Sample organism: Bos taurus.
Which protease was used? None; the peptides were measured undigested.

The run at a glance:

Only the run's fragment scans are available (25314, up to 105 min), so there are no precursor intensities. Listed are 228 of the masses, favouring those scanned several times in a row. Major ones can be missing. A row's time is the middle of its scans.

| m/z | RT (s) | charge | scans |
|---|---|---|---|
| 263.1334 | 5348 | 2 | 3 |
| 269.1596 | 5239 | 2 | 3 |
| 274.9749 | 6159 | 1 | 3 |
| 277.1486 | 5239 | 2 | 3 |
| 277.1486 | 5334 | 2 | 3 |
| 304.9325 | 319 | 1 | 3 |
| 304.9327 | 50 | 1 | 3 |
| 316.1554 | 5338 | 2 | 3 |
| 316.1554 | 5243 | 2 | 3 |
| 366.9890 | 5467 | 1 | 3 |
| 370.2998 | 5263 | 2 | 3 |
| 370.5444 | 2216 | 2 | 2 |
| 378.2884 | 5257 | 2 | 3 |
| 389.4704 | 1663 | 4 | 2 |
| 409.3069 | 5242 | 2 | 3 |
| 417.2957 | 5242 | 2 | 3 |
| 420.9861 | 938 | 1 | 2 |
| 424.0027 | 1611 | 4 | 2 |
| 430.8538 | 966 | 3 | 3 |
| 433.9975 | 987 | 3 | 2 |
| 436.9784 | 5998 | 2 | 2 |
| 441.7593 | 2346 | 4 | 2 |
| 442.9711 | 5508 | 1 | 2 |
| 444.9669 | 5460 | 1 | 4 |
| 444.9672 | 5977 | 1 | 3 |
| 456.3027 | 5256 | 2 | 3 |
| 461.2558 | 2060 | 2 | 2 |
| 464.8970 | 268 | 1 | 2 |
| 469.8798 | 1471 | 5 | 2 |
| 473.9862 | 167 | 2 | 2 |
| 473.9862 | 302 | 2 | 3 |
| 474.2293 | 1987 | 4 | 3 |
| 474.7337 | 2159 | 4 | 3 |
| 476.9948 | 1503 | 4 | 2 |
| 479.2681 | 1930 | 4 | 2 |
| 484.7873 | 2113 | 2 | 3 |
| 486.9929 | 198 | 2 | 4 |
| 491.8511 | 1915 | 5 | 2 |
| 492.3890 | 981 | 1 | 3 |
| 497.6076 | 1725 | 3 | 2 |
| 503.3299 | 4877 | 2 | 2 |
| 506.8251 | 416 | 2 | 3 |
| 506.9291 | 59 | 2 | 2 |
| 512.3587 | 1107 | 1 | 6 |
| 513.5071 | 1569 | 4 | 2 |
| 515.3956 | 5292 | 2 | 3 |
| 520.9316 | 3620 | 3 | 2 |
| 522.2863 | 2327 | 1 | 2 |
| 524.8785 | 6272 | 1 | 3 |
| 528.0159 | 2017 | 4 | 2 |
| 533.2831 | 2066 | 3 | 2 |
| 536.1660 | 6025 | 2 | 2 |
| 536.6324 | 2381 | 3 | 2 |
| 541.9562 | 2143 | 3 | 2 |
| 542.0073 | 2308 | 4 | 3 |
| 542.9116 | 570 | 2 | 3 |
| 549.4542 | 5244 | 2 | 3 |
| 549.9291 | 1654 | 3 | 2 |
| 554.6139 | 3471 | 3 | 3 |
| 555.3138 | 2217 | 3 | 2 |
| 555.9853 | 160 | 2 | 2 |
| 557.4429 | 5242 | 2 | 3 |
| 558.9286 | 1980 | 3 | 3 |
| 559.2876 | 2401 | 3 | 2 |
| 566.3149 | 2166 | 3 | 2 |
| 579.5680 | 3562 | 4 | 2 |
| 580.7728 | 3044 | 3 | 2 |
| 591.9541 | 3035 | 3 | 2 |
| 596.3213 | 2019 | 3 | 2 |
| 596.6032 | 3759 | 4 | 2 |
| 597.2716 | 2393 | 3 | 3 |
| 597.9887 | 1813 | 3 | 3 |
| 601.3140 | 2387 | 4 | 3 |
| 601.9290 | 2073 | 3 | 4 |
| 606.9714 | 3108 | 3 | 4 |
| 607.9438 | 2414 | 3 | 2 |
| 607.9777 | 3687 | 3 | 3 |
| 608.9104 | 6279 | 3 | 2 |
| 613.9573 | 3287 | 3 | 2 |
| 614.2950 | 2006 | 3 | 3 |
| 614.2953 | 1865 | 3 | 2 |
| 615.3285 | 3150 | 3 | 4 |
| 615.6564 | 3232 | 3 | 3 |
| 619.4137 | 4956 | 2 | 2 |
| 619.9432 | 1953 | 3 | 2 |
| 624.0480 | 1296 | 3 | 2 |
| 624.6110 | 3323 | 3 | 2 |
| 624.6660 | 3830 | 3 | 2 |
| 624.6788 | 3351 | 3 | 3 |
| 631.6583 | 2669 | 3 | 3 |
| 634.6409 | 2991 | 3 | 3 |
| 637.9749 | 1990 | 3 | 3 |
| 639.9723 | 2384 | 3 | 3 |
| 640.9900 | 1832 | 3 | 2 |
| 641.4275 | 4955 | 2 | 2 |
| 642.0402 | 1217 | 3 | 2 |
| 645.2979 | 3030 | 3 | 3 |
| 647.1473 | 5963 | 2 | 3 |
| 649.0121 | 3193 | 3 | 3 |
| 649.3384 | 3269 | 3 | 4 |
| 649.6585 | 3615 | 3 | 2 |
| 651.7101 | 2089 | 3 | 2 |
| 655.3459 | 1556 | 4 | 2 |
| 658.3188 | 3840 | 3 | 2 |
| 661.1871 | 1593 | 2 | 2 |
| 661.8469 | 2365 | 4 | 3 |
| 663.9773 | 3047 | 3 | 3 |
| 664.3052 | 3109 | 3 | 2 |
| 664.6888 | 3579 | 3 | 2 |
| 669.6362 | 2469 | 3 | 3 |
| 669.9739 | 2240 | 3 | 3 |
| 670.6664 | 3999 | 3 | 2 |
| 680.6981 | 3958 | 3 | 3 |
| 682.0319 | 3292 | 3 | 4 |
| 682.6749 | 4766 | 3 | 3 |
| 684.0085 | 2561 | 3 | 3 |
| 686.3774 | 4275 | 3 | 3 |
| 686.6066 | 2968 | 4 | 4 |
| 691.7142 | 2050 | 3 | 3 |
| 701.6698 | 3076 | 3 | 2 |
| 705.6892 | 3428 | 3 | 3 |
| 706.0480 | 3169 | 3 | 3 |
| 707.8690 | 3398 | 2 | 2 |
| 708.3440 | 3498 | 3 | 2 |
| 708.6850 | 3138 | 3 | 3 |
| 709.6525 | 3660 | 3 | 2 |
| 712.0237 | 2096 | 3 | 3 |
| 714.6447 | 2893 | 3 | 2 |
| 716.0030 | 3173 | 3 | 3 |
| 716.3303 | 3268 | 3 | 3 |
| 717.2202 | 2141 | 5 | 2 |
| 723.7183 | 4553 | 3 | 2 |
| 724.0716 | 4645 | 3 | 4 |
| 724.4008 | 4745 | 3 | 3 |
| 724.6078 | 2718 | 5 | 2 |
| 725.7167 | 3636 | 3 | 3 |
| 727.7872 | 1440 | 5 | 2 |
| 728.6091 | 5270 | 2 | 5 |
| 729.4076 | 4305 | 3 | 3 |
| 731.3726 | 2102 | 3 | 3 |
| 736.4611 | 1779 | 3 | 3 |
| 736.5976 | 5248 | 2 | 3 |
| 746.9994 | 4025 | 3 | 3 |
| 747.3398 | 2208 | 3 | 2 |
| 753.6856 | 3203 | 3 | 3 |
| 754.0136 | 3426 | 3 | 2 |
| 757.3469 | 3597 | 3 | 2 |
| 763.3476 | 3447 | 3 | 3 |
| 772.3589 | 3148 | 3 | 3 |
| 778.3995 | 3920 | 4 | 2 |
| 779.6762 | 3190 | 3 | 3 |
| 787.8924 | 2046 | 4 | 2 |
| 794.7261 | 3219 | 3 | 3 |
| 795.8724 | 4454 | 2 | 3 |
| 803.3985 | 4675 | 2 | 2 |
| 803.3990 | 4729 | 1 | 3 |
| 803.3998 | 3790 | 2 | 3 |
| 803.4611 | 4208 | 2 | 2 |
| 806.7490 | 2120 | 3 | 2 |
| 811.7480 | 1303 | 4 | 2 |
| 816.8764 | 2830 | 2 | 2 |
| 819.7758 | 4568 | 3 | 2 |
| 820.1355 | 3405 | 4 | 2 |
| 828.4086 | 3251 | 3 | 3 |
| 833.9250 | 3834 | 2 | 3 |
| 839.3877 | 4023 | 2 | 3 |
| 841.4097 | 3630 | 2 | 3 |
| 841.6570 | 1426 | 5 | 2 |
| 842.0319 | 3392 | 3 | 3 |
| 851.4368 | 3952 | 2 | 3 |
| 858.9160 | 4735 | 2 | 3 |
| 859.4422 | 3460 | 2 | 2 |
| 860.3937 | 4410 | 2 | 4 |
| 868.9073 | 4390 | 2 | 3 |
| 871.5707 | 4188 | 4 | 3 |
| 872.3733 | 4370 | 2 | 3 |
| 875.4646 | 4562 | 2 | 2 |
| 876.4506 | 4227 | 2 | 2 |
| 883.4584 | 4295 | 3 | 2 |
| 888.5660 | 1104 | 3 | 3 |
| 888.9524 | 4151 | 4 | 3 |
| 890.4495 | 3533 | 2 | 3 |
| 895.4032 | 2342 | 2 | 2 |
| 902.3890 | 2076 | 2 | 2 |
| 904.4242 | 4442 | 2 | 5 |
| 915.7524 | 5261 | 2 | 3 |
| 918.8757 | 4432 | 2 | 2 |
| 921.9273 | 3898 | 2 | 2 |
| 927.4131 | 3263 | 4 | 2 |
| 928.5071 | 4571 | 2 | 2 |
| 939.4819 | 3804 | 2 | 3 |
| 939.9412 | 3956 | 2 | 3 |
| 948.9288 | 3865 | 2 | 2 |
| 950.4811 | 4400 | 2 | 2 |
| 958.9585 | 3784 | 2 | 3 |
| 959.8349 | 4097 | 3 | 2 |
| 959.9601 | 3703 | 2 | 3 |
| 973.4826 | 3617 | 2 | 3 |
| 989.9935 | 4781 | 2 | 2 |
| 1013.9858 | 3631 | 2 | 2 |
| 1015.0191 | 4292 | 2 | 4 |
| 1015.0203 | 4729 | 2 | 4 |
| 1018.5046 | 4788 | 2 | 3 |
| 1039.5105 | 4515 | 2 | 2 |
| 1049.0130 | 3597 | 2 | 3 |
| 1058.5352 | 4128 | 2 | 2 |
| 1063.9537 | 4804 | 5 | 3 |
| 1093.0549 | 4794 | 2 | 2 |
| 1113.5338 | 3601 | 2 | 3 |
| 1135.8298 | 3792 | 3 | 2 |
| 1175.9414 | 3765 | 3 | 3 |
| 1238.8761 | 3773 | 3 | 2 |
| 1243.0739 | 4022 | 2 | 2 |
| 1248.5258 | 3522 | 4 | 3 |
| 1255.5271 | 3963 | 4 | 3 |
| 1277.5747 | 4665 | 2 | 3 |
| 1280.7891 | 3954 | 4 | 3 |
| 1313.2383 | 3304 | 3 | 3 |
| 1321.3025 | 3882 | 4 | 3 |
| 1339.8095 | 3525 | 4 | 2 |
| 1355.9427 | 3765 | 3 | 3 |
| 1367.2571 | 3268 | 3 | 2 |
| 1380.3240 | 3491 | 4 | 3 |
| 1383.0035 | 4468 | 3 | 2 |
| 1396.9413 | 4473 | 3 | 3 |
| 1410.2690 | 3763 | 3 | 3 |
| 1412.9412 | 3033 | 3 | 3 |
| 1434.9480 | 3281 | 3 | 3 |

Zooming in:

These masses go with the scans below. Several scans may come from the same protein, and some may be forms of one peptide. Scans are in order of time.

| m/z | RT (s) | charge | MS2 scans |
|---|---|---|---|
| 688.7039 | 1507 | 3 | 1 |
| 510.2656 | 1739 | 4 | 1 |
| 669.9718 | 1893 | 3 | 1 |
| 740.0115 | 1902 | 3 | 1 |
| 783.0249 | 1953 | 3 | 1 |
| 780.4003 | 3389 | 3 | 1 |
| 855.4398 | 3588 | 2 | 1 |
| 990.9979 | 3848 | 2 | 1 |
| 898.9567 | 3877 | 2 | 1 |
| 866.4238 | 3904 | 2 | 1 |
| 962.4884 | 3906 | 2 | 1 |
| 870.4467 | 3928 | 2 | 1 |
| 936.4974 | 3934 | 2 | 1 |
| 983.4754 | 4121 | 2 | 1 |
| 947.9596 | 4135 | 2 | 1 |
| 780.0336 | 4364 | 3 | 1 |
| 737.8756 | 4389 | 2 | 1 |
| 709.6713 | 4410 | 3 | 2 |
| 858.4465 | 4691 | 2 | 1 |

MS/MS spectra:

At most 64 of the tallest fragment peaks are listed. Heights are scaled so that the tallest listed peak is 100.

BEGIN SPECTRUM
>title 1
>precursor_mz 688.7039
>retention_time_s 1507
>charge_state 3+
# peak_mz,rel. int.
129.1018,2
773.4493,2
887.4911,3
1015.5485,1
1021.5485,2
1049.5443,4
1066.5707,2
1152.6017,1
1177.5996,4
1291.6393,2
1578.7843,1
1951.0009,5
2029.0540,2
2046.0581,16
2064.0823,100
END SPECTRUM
Candidate: LKERQQEHQNSTVPRTL (prob. 90%)
Source protein: Ubiquinol-cytochrome c reductase complex assembly factor 6 (UQCC6, G3N1R3)
Peak identities:
parent: 2064.0823
y16: 1951.0009
b9: 1177.5996
b8: 1049.5443
y8: 887.4911
b10: 1291.6393
a8: 1021.5485
y7: 773.4493
y9: 1015.5485
y10: 1152.6017
b13: 1578.7843

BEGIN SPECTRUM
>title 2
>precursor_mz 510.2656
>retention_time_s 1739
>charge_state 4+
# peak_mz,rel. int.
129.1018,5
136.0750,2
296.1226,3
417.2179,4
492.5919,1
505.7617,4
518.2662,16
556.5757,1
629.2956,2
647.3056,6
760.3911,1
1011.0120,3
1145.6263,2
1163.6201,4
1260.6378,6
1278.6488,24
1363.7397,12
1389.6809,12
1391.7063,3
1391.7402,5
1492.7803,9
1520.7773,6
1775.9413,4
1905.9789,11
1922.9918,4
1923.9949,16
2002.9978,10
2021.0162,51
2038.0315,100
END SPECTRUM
Candidate: DEHRLRLDKDLETQRN (prob. 90%)
Source protein: non-specific serine/threonine protein kinase (TAOK1, E1BJ19)
Peak identities:
parent: 2038.0315
b10: 1278.6488
y4: 518.2662
a11: 1363.7397
b15: 1905.9789
a12: 1492.7803
b12: 1520.7773
b10-H2O: 1260.6378
y5: 647.3056
b11: 1391.7402
y15: 1922.9918
parent-H2O++++: 505.7617
b9: 1163.6201
y3: 417.2179
y14-H2O: 1775.9413
y5-H2O: 629.2956
y6: 760.3911

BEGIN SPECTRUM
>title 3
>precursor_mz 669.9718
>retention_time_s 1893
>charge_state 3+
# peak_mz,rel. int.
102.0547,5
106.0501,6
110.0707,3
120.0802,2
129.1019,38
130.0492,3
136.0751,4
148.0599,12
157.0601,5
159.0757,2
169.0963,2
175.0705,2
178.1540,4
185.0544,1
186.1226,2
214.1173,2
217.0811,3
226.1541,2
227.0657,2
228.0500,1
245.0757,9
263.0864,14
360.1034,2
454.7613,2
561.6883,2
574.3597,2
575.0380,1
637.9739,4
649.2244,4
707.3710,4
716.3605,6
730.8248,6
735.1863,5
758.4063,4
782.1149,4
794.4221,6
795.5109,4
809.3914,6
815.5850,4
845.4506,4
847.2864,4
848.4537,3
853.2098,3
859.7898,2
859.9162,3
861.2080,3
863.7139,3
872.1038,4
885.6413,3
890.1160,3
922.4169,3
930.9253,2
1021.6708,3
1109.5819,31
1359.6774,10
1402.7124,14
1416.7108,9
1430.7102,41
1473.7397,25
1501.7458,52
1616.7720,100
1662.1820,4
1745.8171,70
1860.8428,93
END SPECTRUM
Candidate: GKRYRAVYDYSAADEDE (prob. 95%)
Source protein: LIM and SH3 domain protein 1 (LASP1, Q3B7M5)
Peak identities:
b14: 1616.7720
b16: 1860.8428
b15: 1745.8171
b13: 1501.7458
b12: 1430.7102
b9: 1109.5819
a12: 1402.7124
y2: 263.0864
y1: 148.0599
b11: 1359.6774
y2-H2O: 245.0757
E immonium: 102.0547
Y immonium: 136.0751
y6: 649.2244
b16-NH3++: 922.4169
y1-H2O: 130.0492
internal DED: 360.1034
b16++: 930.9253
b2: 186.1226
b2-NH3: 169.0963
internal SA: 159.0757

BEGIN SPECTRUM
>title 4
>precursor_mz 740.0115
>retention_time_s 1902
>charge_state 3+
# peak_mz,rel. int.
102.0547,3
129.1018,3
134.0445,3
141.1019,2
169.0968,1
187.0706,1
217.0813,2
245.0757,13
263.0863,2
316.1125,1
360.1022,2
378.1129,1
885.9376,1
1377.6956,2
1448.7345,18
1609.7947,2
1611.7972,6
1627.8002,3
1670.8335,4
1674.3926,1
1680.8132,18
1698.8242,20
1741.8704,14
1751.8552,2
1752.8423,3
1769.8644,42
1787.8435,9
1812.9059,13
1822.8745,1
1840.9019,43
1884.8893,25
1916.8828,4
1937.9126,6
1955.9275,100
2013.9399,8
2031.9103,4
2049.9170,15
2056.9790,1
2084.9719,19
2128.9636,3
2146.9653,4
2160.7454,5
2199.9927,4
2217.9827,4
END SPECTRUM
Candidate: APGGGGKRYRAVYDYSAADED (prob. 90%)
Source protein: LIM and SH3 domain protein 1 (LASP1, Q3B7M5)
Peak identities:
b19: 1955.9275
b18: 1840.9019
b17: 1769.8644
b16: 1698.8242
b20: 2084.9719
b14: 1448.7345
b16-H2O: 1680.8132
y19: 2049.9170
a17: 1741.8704
y2-H2O: 245.0757
a18: 1812.9059
b15: 1611.7972
b19-H2O: 1937.9126
y20: 2146.9653
a16: 1670.8335
y19-H2O: 2031.9103
E immonium: 102.0547
b17-NH3: 1752.8423
y20-H2O: 2128.9636
y1: 134.0445
b17-H2O: 1751.8552
y2: 263.0863
a2: 141.1019
y3-H2O: 360.1022
y3: 378.1129
a20: 2056.9790
internal AD: 187.0706
b2: 169.0968
internal ADE: 316.1125

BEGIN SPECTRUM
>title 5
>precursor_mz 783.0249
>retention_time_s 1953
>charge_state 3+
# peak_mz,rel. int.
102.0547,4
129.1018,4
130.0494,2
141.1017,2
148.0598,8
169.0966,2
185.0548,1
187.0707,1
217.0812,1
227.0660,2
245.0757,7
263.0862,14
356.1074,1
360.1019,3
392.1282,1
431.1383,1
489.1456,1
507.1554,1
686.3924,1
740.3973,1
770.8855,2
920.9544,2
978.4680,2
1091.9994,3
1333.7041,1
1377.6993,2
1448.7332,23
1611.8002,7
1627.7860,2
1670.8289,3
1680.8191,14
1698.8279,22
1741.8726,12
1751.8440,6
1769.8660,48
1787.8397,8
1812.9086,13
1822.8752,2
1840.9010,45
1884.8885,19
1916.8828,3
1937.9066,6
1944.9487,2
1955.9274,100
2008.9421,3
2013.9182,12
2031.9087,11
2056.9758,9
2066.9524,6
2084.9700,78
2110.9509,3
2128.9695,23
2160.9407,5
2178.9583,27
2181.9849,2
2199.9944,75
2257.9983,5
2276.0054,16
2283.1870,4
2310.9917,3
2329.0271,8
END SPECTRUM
Relative to scan 4, the neutral mass is about 129.04 Da heavier. Shared peaks include scan 4's b2, b14, b15, b16, b17, b18, b19 and b20. Shifted by that mass: that scan's y1 to 263.0862 (y2 here), y2 to 392.1282 (y3 here), y3 to 507.1554 (y4 here), y19 to 2178.9583 (y20 here), y20 to 2276.0054 (y21 here).
Candidate: APGGGGKRYRAVYDYSAADEDE (prob. 99%)
Source protein: LIM and SH3 domain protein 1 (LASP1, Q3B7M5)
Peak identities:
b19: 1955.9274
b20: 2084.9700
b21: 2199.9944
b17: 1769.8660
b18: 1840.9010
y20: 2178.9583
b14: 1448.7332
b16: 1698.8279
y21: 2276.0054
b16-H2O: 1680.8191
y2: 263.0862
a18: 1812.9086
a17: 1741.8726
a20: 2056.9758
y1: 148.0598
y2-H2O: 245.0757
b15: 1611.8002
b19-H2O: 1937.9066
b20-H2O: 2066.9524
b17-H2O: 1751.8440
y21-H2O: 2257.9983
y20-H2O: 2160.9407
E immonium: 102.0547
internal DED: 360.1019
a16: 1670.8289
a2: 141.1017
b18++: 920.9544
b21-H2O: 2181.9849
b18-H2O: 1822.8752
y1-H2O: 130.0494
b19++: 978.4680
b2: 169.0966
y4: 507.1554
b13: 1333.7041
internal ADED: 431.1383
internal AD: 187.0707
y3: 392.1282
y4-H2O: 489.1456

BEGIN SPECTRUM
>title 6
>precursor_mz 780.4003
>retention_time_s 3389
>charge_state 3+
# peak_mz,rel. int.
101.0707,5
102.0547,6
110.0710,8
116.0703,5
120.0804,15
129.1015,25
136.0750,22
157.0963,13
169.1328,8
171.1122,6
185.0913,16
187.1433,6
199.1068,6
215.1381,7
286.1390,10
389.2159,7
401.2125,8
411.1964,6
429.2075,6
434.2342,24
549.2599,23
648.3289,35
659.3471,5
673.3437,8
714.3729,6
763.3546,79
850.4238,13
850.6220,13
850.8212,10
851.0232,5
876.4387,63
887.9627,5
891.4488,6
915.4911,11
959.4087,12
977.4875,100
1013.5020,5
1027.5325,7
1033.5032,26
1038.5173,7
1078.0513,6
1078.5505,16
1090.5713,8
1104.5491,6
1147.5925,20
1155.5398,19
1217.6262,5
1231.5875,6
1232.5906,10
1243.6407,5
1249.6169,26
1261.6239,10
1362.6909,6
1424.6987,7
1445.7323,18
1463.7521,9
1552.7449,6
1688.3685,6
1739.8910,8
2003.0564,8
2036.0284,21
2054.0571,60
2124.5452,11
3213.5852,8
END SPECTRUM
Candidate: SPTPYKIQYNGLTLDVDGRTT (prob. 99%)
Source protein: protein-tyrosine-phosphatase (PTPRS, E1BIU8)
Peak identities:
y9: 977.4875
y7: 763.3546
y8: 876.4387
y18: 2054.0571
y6: 648.3289
b11: 1249.6169
y4: 434.2342
y5: 549.2599
Y immonium: 136.0750
y18-H2O: 2036.0284
y11: 1147.5925
b13-H2O: 1445.7323
b2: 185.0913
b9: 1078.5505
a2: 157.0963
b8: 915.4911
b3: 286.1390
b11-NH3: 1232.5906
y12: 1261.6239
b13: 1463.7521
b12-NH3++: 673.3437
y10: 1090.5713
internal LT: 215.1381
y13: 1424.6987
internal PYK: 389.2159
y18++: 1027.5325
internal LT-CO: 187.1433
y1-H2O: 102.0547
internal PT: 199.1068
internal GL: 171.1122
y14: 1552.7449
y19++: 1078.0513
b12: 1362.6909
Q immonium: 101.0707

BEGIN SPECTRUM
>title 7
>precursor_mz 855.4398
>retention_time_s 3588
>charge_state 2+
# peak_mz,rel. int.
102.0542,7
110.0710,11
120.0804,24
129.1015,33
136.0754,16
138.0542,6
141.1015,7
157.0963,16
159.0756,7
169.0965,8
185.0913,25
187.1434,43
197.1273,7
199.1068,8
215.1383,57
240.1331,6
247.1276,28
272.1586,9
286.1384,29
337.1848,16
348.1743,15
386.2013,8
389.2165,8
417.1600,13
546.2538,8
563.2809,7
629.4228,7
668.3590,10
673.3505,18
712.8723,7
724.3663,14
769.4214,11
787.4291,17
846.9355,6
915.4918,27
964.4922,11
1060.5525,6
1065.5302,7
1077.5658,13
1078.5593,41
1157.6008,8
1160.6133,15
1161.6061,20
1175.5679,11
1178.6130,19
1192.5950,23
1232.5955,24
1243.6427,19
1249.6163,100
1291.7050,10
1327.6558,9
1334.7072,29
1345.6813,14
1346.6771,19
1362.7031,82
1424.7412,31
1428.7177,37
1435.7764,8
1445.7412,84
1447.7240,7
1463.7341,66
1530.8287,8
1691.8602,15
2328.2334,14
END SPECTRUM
Compared with scan 6, the neutral mass is about 629.31 Da lighter. The peaks in common include that scan's b2, b3, b8, b9, b11, b12 and b13. Moved by the same mass, divided by the ion's charge: scan 6's y8 to 247.1276 (y2 here), y9 to 348.1743 (y3 here), y18 to 1424.7412 (y12 here), y18++ to 712.8723 (y12++ here).
Candidate: SPTPYKIQYNGLTLD (prob. 99%)
Source protein: protein-tyrosine-phosphatase (PTPRS, E1BIU8)
Peak identities:
b11: 1249.6163
b13-H2O: 1445.7412
b12: 1362.7031
b13: 1463.7341
internal LT: 215.1383
internal LT-CO: 187.1434
b9: 1078.5593
y12: 1424.7412
b3: 286.1384
a12: 1334.7072
y2: 247.1276
b8: 915.4918
b2: 185.0913
b11-NH3: 1232.5955
b10: 1192.5950
b12-NH3 isotope: 1346.6771
b7: 787.4291
Y immonium: 136.0754
a2: 157.0963
y3: 348.1743
b12-NH3: 1345.6813
b10-NH3: 1175.5679
b7-H2O: 769.4214
internal GLT: 272.1586
internal PYK: 389.2165
b5: 546.2538
internal PT: 199.1068
internal NGLT: 386.2013
y12++: 712.8723
internal LT-H2O: 197.1273
b9-H2O: 1060.5525

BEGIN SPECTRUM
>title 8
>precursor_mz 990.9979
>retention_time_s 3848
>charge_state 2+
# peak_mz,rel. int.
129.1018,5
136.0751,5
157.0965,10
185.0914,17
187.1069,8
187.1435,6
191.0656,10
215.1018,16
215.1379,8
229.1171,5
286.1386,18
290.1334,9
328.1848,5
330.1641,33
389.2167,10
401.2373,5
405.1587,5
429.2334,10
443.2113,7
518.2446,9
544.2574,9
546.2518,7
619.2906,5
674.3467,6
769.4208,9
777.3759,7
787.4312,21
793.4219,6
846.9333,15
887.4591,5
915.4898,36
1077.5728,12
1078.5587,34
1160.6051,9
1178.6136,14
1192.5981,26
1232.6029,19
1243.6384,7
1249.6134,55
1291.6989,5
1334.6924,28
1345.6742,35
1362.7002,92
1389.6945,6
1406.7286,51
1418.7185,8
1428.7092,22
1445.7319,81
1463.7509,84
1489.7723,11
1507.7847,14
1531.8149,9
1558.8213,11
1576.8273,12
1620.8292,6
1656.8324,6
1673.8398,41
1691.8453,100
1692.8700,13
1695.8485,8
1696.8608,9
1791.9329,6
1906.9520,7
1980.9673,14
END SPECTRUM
Against scan 7, the neutral mass is about 271.12 Da heavier. Shared peaks include that scan's b5, b7, b8, b9, b10, b11, b12 and b13. Moved by the same mass: that scan's y2 to 518.2446 (y5 here), y3 to 619.2906 (y6 here), y12 to 1695.8485 (y15 here).
Candidate: SPTPYKIQYNGLTLDVDG (prob. 99%)
Source protein: protein-tyrosine-phosphatase (PTPRS, E1BIU8)
Peak identities:
b15: 1691.8453
b12: 1362.7002
b13: 1463.7509
b13-H2O: 1445.7319
b11: 1249.6134
b15-H2O: 1673.8398
b8: 915.4898
b12-NH3: 1345.6742
b9: 1078.5587
internal TLD: 330.1641
b10: 1192.5981
b7: 787.4312
b11-NH3: 1232.6029
b3: 286.1386
b2: 185.0914
internal DV: 215.1018
b14: 1576.8273
b14-H2O: 1558.8213
internal PYK: 389.2167
y2: 191.0656
a2: 157.0965
internal TLDV: 429.2334
y3: 290.1334
b7-H2O: 769.4208
y15 isotope: 1696.8608
y5: 518.2446
internal LT: 215.1379
internal DV-CO: 187.1069
y13-NH3: 1418.7185
y15: 1695.8485
internal LDVD: 443.2113
b5: 546.2518
internal LT-CO: 187.1435
b6: 674.3467
internal PYKIQY: 793.4219
internal LD: 229.1171
y4: 405.1587
b16-NH3++: 887.4591
y6: 619.2906
internal LDV: 328.1848
Y immonium: 136.0751

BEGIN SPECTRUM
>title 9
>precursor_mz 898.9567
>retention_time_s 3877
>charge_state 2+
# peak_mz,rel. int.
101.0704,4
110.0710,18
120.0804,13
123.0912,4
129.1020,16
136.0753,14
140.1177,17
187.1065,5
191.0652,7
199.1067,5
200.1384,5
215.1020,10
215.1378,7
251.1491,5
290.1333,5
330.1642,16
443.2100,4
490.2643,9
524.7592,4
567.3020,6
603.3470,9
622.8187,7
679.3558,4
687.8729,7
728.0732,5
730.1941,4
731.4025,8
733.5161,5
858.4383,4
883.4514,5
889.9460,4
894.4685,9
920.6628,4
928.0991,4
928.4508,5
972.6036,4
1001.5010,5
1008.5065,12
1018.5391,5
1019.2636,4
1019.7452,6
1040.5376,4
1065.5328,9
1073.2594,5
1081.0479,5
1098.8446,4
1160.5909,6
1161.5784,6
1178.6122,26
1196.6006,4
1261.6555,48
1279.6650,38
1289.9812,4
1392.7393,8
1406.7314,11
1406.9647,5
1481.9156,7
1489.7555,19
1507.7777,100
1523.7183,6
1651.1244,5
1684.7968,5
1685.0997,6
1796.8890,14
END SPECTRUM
Compared with scan 8, this peptide measures about 184.08 Da lighter. Shared peaks include scan 8's y2 and y3. Shifted by that mass: that scan's b6 to 490.2643 (b4 here), b7 to 603.3470 (b5 here), b8 to 731.4025 (b6 here), b9 to 894.4685 (b7 here), b10 to 1008.5065 (b8 here).
Candidate: TPYKIQYNGLTLDVDG (prob. 99%)
Source protein: protein-tyrosine-phosphatase (PTPRS, E1BIU8)
Peak identities:
b13: 1507.7777
b11-H2O: 1261.6555
b11: 1279.6650
b10: 1178.6122
b13-H2O: 1489.7555
internal TLD: 330.1642
parent: 1796.8890
Y immonium: 136.0753
b8: 1008.5065
internal DV: 215.1020
b5: 603.3470
b4: 490.2643
b7: 894.4685
b9: 1065.5328
b12: 1392.7393
b6: 731.4025
internal LT: 215.1378
y2: 191.0652
b12-H2O++: 687.8729
b10-H2O: 1160.5909
b10-NH3: 1161.5784
internal DV-CO: 187.1065
b2: 199.1067
y3: 290.1333
Q immonium: 101.0704
internal LDVD: 443.2100
b9-NH3++: 524.7592
parent-H2O++: 889.9460

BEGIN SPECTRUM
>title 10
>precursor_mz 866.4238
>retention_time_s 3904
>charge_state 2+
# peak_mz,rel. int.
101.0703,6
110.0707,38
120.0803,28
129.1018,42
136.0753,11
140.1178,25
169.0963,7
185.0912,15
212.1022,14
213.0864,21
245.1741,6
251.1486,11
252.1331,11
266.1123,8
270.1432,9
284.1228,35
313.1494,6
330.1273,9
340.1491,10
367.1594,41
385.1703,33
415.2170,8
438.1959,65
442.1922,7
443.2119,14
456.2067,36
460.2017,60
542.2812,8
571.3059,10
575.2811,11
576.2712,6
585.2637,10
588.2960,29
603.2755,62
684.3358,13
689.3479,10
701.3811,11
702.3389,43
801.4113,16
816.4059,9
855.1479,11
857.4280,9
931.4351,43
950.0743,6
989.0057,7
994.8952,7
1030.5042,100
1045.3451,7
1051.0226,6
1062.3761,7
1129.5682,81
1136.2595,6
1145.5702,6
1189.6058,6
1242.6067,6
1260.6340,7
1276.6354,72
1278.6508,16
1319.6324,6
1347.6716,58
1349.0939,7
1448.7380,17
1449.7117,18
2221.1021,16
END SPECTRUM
Candidate: DPATAFVVDDLKPNTE (prob. 99%)
Source protein: protein-tyrosine-phosphatase (PTPRS, E1BIU8)
Peak identities:
y9: 1030.5042
y10: 1129.5682
y11: 1276.6354
b5-H2O: 438.1959
b6: 603.2755
y4: 460.2017
y12: 1347.6716
y8: 931.4351
b7: 702.3389
b4-H2O: 367.1594
b5: 456.2067
b3: 284.1228
b4: 385.1703
y5: 588.2960
F immonium: 120.0803
b2: 213.0864
b8: 801.4113
a2: 185.0912
internal PN: 212.1022
internal VDDL: 443.2119
b7-H2O: 684.3358
internal PAT-H2O: 252.1331
y6: 701.3811
a6: 575.2811
b6-H2O: 585.2637
internal VDD: 330.1273
internal PAT: 270.1432
y7: 816.4059
b3-H2O: 266.1123
y4-H2O: 442.1922
internal PA: 169.0963
internal PNT: 313.1494

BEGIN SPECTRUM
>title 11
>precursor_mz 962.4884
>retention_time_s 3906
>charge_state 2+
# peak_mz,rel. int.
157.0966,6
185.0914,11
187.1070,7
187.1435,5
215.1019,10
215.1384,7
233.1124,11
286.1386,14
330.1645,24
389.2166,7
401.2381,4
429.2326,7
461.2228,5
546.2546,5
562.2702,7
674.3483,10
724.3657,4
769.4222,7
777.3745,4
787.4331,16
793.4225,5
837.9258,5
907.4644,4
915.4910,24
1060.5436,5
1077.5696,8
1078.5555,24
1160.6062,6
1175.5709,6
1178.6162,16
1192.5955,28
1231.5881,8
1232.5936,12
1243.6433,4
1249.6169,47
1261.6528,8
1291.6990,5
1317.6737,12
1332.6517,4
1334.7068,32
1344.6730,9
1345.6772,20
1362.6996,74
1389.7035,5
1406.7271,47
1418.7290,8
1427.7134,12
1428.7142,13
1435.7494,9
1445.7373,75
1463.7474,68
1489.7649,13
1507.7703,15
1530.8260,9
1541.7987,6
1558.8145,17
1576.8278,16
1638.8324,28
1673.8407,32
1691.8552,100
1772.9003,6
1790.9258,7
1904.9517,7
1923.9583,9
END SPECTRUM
Compared with scan 8, this peptide measures about 57.02 Da lighter. Recurring here: that scan's b8, b9, b10, b11, b12, b13, b14 and b15. Shifted by that mass: scan 8's y3 to 233.1124 (y2 here), y5 to 461.2228 (y4 here), y6 to 562.2702 (y5 here), y15 to 1638.8324 (y14 here).
Candidate: SPTPYKIQYNGLTLDVD (prob. 99%)
Source protein: protein-tyrosine-phosphatase (PTPRS, E1BIU8)
Peak identities:
b15: 1691.8552
b13-H2O: 1445.7373
b12: 1362.6996
b13: 1463.7474
b11: 1249.6169
b15-H2O: 1673.8407
a12: 1334.7068
y14: 1638.8324
b10: 1192.5955
b9: 1078.5555
b8: 915.4910
internal TLD: 330.1645
b12-NH3: 1345.6772
b14-H2O: 1558.8145
b14: 1576.8278
b7: 787.4331
b3: 286.1386
b11-NH3: 1232.5936
b2: 185.0914
y2: 233.1124
b6: 674.3483
y2-H2O: 215.1019
a13: 1435.7494
parent: 1923.9583
y5: 562.2702
internal LT: 215.1384
b7-H2O: 769.4222
internal PYK: 389.2166
internal TLDV: 429.2326
b16: 1790.9258
b16-H2O: 1772.9003
a2: 157.0966
b10-NH3: 1175.5709
b5: 546.2546
b15-NH3++: 837.9258
b9-H2O: 1060.5436
internal PYKIQY: 793.4225
y4: 461.2228
internal LT-CO: 187.1435

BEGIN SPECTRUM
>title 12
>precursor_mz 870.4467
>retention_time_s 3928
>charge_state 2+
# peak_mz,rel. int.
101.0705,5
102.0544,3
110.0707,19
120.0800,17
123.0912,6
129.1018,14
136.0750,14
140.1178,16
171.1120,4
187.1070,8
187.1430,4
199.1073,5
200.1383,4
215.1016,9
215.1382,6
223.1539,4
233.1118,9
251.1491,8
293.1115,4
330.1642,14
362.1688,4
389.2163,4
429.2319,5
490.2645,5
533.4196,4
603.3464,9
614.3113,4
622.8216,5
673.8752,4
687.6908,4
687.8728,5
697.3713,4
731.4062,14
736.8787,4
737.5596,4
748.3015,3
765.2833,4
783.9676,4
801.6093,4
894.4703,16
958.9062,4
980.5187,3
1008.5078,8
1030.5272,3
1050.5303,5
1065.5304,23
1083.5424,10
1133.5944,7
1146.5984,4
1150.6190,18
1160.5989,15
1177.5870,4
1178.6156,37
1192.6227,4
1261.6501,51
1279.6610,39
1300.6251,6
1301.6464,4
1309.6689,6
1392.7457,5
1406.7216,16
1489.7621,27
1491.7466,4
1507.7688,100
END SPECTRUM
Against scan 9, the neutral mass is about 57.02 Da lighter. Recurring here: that scan's b6, b7, b8, b9, b10, b11, b12 and b13. Moved by the same mass: that scan's y3 to 233.1118 (y2 here).
Candidate: TPYKIQYNGLTLDVD (prob. 99%)
Source protein: protein-tyrosine-phosphatase (PTPRS, E1BIU8)
Peak identities:
b13: 1507.7688
b11-H2O: 1261.6501
b11: 1279.6610
b10: 1178.6156
b13-H2O: 1489.7621
b9: 1065.5304
a10: 1150.6190
b7: 894.4703
b10-H2O: 1160.5989
Y immonium: 136.0750
b6: 731.4062
internal TLD: 330.1642
b5: 603.3464
y2: 233.1118
y2-H2O: 215.1016
b8: 1008.5078
internal LT: 215.1382
b4: 490.2645
internal TLDV: 429.2319
b12: 1392.7457
b2: 199.1073
Q immonium: 101.0705
b12-H2O++: 687.8728
internal LT-CO: 187.1430
b3: 362.1688
internal PYK: 389.2163
a2: 171.1120
a8: 980.5187

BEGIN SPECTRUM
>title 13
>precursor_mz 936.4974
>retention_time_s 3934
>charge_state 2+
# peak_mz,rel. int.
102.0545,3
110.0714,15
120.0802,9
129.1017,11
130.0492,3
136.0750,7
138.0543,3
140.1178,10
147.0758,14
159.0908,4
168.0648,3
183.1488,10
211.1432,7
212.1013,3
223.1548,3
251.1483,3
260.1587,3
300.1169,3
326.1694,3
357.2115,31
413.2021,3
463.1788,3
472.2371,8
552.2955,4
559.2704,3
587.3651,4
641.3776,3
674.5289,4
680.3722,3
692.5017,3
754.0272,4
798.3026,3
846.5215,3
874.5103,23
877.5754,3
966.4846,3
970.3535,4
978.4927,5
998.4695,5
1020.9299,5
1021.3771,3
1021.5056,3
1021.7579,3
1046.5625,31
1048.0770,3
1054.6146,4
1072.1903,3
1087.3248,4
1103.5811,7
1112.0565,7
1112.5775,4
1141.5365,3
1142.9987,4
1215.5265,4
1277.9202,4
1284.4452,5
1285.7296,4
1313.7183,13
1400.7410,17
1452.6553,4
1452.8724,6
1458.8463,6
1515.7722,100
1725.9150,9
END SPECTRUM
Candidate: RVLAFTSVGDGPLSDPIQ (prob. 99%)
Source protein: protein-tyrosine-phosphatase (PTPRS, E1BIU8)
Peak identities:
b15: 1515.7722
y3: 357.2115
b10: 1046.5625
b8: 874.5103
b14: 1400.7410
y1: 147.0758
b13: 1313.7183
internal PL-CO: 183.1488
b17: 1725.9150
F immonium: 120.0802
y4: 472.2371
b11: 1103.5811
internal PL: 211.1432
y10: 998.4695
b5: 587.3651
b11++: 552.2955
internal DPI: 326.1694
y5: 559.2704
a8: 846.5215
y1-NH3: 130.0492
y2: 260.1587
internal PLSD: 413.2021
internal SDP: 300.1169

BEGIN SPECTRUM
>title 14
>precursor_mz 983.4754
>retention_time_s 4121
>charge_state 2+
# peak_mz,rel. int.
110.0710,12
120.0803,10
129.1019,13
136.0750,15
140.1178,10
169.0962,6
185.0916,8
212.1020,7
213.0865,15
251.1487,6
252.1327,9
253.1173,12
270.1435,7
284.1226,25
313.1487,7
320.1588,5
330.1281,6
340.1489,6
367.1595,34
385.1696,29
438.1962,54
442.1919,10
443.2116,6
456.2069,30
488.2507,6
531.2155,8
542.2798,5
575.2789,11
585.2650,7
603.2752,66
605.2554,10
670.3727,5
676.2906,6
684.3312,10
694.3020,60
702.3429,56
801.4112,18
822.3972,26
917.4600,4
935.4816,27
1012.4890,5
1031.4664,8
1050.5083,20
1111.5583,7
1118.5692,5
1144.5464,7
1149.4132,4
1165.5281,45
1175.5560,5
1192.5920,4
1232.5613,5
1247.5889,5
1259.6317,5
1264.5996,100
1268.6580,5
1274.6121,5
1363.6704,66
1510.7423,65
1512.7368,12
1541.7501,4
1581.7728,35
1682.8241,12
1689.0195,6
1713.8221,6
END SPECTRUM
Against scan 10, this peptide measures about 234.10 Da heavier. Shared peaks include that scan's b2, b3, b4, b5, b6, b7 and b8. Moved by the same mass: that scan's y4 to 694.3020 (y6 here), y5 to 822.3972 (y7 here), y6 to 935.4816 (y8 here), y7 to 1050.5083 (y9 here), y8 to 1165.5281 (y10 here).
Candidate: DPATAFVVDDLKPNTEYA (prob. 99%)
Source protein: protein-tyrosine-phosphatase (PTPRS, E1BIU8)
Peak identities:
y11: 1264.5996
b6: 603.2752
y12: 1363.6704
y13: 1510.7423
y6: 694.3020
b7: 702.3429
b5-H2O: 438.1962
y10: 1165.5281
y14: 1581.7728
b4-H2O: 367.1595
b5: 456.2069
b4: 385.1696
y8: 935.4816
y7: 822.3972
b3: 284.1226
y9: 1050.5083
b8: 801.4112
Y immonium: 136.0750
b2: 213.0865
y15: 1682.8241
y2: 253.1173
a6: 575.2789
F immonium: 120.0803
internal PNTE: 442.1919
internal PNTEY: 605.2554
b7-H2O: 684.3312
internal PAT-H2O: 252.1327
b10: 1031.4664
a2: 185.0916
internal PNT: 313.1487
internal PN: 212.1020
b11: 1144.5464
internal PAT: 270.1435
b6-H2O: 585.2650
internal VDD: 330.1281
b16: 1713.8221
internal PA: 169.0962
internal PATAF: 488.2507
y6-H2O: 676.2906
internal VDDL: 443.2116
internal TAF: 320.1588

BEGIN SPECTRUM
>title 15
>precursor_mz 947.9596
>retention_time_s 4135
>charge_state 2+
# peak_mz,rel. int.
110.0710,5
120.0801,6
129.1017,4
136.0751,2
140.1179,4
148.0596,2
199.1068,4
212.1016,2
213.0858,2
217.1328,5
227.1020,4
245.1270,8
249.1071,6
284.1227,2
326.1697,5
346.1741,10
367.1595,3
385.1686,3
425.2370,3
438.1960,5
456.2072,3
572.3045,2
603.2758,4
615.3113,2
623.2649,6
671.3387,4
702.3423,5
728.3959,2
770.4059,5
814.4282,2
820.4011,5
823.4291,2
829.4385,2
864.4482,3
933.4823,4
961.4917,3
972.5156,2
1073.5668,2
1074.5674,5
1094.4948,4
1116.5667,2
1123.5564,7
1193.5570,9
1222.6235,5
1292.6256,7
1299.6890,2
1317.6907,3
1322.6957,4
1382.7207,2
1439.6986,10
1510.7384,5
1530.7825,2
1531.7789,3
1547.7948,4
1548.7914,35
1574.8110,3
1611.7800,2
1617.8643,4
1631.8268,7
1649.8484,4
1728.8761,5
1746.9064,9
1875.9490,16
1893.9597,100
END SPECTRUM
Against scan 14, the neutral mass is about 71.03 Da lighter. Recurring here: scan 14's b2, b3, b4, b5, b6 and b7. Shifted by that mass: that scan's y6 to 623.2649 (y5 here), y8 to 864.4482 (y7 here), y10 to 1094.4948 (y9 here), y11 to 1193.5570 (y10 here), y12 to 1292.6256 (y11 here).
Candidate: DPATAFVVDDLKPNTEY (prob. 99%)
Source protein: protein-tyrosine-phosphatase (PTPRS, E1BIU8)
Peak identities:
y12: 1439.6986
y10: 1193.5570
y11: 1292.6256
F immonium: 120.0801
y5: 623.2649
b7: 702.3423
b5-H2O: 438.1960
y13: 1510.7384
b6: 603.2758
y9: 1094.4948
b4-H2O: 367.1595
b4: 385.1686
b5: 456.2072
y7: 864.4482
Y immonium: 136.0751
b3: 284.1227
y14: 1611.7800
b2: 213.0858

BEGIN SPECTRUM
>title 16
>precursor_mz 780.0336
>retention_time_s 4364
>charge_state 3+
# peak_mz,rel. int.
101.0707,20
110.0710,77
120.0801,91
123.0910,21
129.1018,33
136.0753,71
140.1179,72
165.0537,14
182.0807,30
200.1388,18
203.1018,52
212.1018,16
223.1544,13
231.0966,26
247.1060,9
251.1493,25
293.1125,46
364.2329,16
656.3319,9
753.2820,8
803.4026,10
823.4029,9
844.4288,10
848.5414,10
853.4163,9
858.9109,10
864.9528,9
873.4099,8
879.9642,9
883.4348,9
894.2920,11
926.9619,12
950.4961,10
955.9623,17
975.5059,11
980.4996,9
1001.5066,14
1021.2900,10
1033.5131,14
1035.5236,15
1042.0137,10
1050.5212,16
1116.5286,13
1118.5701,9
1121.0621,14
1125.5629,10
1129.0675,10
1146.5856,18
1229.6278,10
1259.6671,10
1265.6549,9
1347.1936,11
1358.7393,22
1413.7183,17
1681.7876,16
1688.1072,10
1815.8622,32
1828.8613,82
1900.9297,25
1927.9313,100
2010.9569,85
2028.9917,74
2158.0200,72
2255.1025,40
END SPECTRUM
Candidate: no peptide assigned

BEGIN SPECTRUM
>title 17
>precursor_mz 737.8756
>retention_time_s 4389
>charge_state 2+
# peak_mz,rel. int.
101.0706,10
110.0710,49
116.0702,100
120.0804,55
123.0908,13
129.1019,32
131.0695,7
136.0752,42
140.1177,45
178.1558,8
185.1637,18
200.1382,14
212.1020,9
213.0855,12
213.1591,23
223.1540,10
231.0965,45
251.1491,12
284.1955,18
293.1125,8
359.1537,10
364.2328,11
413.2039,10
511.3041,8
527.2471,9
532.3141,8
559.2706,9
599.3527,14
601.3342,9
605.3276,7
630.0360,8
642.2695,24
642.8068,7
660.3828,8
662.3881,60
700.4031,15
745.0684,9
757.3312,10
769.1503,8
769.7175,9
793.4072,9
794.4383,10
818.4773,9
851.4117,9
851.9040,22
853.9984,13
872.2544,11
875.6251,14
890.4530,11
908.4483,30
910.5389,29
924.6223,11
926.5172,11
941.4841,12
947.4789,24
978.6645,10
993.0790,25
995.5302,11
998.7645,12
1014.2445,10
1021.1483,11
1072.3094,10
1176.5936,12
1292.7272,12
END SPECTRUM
Candidate: VLAFTSVGDGPLSDP (prob. 99%)
Source protein: protein-tyrosine-phosphatase (PTPRS, E1BIU8)
Peak identities:
y1: 116.0702
F immonium: 120.0804
y2: 231.0965
b10: 947.4789
b2: 213.1591
b3: 284.1955
a2: 185.1637
b7-H2O: 700.4031
y2-H2O: 213.0855
b9: 890.4530
internal SVGD: 359.1537
y4-H2O: 413.2039
y8: 757.3312
b6-H2O: 601.3342
b5: 532.3141

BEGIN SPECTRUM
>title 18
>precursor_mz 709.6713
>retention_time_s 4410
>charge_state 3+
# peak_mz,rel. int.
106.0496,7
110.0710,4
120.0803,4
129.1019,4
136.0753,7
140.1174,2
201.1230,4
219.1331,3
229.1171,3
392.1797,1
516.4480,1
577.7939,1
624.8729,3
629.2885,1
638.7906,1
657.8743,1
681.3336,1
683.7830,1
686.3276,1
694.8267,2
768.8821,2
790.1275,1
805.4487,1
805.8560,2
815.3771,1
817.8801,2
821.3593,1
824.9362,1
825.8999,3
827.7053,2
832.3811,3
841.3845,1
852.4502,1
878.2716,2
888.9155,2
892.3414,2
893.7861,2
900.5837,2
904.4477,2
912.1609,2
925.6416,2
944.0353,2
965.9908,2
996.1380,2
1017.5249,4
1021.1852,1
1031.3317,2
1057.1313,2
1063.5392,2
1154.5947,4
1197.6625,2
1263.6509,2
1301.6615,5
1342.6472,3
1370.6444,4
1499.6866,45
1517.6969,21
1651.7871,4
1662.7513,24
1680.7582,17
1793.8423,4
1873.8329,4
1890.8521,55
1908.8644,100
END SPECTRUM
Candidate: EEDSFFHLRNLEYLDLS (prob. 95%)
Source protein: Toll-like receptor 2 (TLR2, Q95LA9)
Peak identities:
b15: 1908.8644
b15-H2O: 1890.8521
b12-H2O: 1499.6866
b13-H2O: 1662.7513
b12: 1517.6969
b13: 1680.7582
y1: 106.0496
Y immonium: 136.0753
b14: 1793.8423
y2-H2O: 201.1230
F immonium: 120.0803
b11-H2O: 1370.6444
H immonium: 110.0710
y2: 219.1331
internal LD: 229.1171
b11++: 694.8267
b7: 892.3414
b14-NH3++: 888.9155
b10-H2O++: 629.2885
internal YLD: 392.1797

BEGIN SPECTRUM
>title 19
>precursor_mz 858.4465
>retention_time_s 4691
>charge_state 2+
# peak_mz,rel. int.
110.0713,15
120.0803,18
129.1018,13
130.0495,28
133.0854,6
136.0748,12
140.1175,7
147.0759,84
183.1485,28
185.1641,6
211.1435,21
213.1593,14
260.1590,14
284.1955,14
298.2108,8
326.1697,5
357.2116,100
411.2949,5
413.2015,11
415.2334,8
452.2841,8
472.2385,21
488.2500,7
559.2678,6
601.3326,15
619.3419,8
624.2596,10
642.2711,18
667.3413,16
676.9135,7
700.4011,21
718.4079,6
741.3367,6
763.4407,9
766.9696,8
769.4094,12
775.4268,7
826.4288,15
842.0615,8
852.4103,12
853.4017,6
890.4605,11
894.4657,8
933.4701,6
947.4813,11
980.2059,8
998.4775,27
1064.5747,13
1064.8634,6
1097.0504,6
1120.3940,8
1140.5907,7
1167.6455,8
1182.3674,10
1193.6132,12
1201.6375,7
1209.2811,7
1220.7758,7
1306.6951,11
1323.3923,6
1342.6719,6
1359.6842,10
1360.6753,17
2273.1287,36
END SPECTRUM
Relative to scan 13, the neutral mass is about 156.10 Da lighter. The peaks in common include that scan's y1, y2, y3, y4, y5 and y10. Shifted by that mass: that scan's b8 to 718.4079 (b7 here), b10 to 890.4605 (b9 here), b11 to 947.4813 (b10 here), b15 to 1359.6842 (b14 here).
Candidate: VLAFTSVGDGPLSDPIQ (prob. 99%)
Source protein: protein-tyrosine-phosphatase (PTPRS, E1BIU8)
Peak identities:
y3: 357.2116
y1: 147.0759
y1-NH3: 130.0495
internal PL-CO: 183.1485
y10: 998.4775
b7-H2O: 700.4011
y4: 472.2385
internal PL: 211.1435
F immonium: 120.0803
b6-H2O: 601.3326
y8: 826.4288
b2: 213.1593
b3: 284.1955
y2: 260.1590
y7: 769.4094
internal PLSD: 413.2015
b10: 947.4813
b9: 890.4605
b14: 1359.6842
b6: 619.3419
b8: 775.4268
a2: 185.1641
b7: 718.4079
y5: 559.2678
internal DPI: 326.1697
Looks chimeric with: LAIILEAVNLPVHDIS, 2+, precursor 859.00. Ions: b3 298.2108, b4 411.2949, y6 667.3413, y8 894.4657, y10 1064.5747, y11 1193.6132, y12 1306.6951

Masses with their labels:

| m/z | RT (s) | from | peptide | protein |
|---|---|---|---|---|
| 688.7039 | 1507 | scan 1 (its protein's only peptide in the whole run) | LKERQQEHQNSTVPRTL | UQCC6 (rests on one peptide) |
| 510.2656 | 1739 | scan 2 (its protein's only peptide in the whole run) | DEHRLRLDKDLETQRN | TAOK1 (rests on one peptide) |
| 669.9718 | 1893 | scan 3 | GKRYRAVYDYSAADEDE | LASP1 |
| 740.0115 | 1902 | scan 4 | APGGGGKRYRAVYDYSAADED | LASP1 |
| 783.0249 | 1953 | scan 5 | APGGGGKRYRAVYDYSAADEDE | LASP1 |
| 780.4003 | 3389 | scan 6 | SPTPYKIQYNGLTLDVDGRTT | PTPRS |
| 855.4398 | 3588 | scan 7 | SPTPYKIQYNGLTLD | PTPRS |
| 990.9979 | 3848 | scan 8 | SPTPYKIQYNGLTLDVDG | PTPRS |
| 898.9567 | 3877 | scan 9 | TPYKIQYNGLTLDVDG | PTPRS |
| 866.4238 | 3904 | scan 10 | DPATAFVVDDLKPNTE | PTPRS |
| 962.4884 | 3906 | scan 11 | SPTPYKIQYNGLTLDVD | PTPRS |
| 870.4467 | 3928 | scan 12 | TPYKIQYNGLTLDVD | PTPRS |
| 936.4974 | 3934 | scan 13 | RVLAFTSVGDGPLSDPIQ | PTPRS |
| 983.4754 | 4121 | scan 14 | DPATAFVVDDLKPNTEYA | PTPRS |
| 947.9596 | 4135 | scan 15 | DPATAFVVDDLKPNTEY | PTPRS |
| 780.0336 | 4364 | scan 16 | unlabelled | - |
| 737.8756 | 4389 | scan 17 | VLAFTSVGDGPLSDP | PTPRS |
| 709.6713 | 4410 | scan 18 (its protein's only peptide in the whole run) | EEDSFFHLRNLEYLDLS | TLR2 (rests on one peptide) |
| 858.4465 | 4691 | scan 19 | VLAFTSVGDGPLSDPIQ | PTPRS |

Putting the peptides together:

- Scans 3, 4 and 5: 3 peptides of LIM and SH3 domain protein 1 (LASP1, Q3B7M5). These scans cover residues 198-219 of its 260 residues.
- Scans 6, 7, 8, 9, 10, 11, 12, 13, 14, 15, 17 and 19: 12 peptides of protein-tyrosine-phosphatase (PTPRS, E1BIU8). These scans cover residues 551-568, 625-642 and 1104-1124 of its 1990 residues.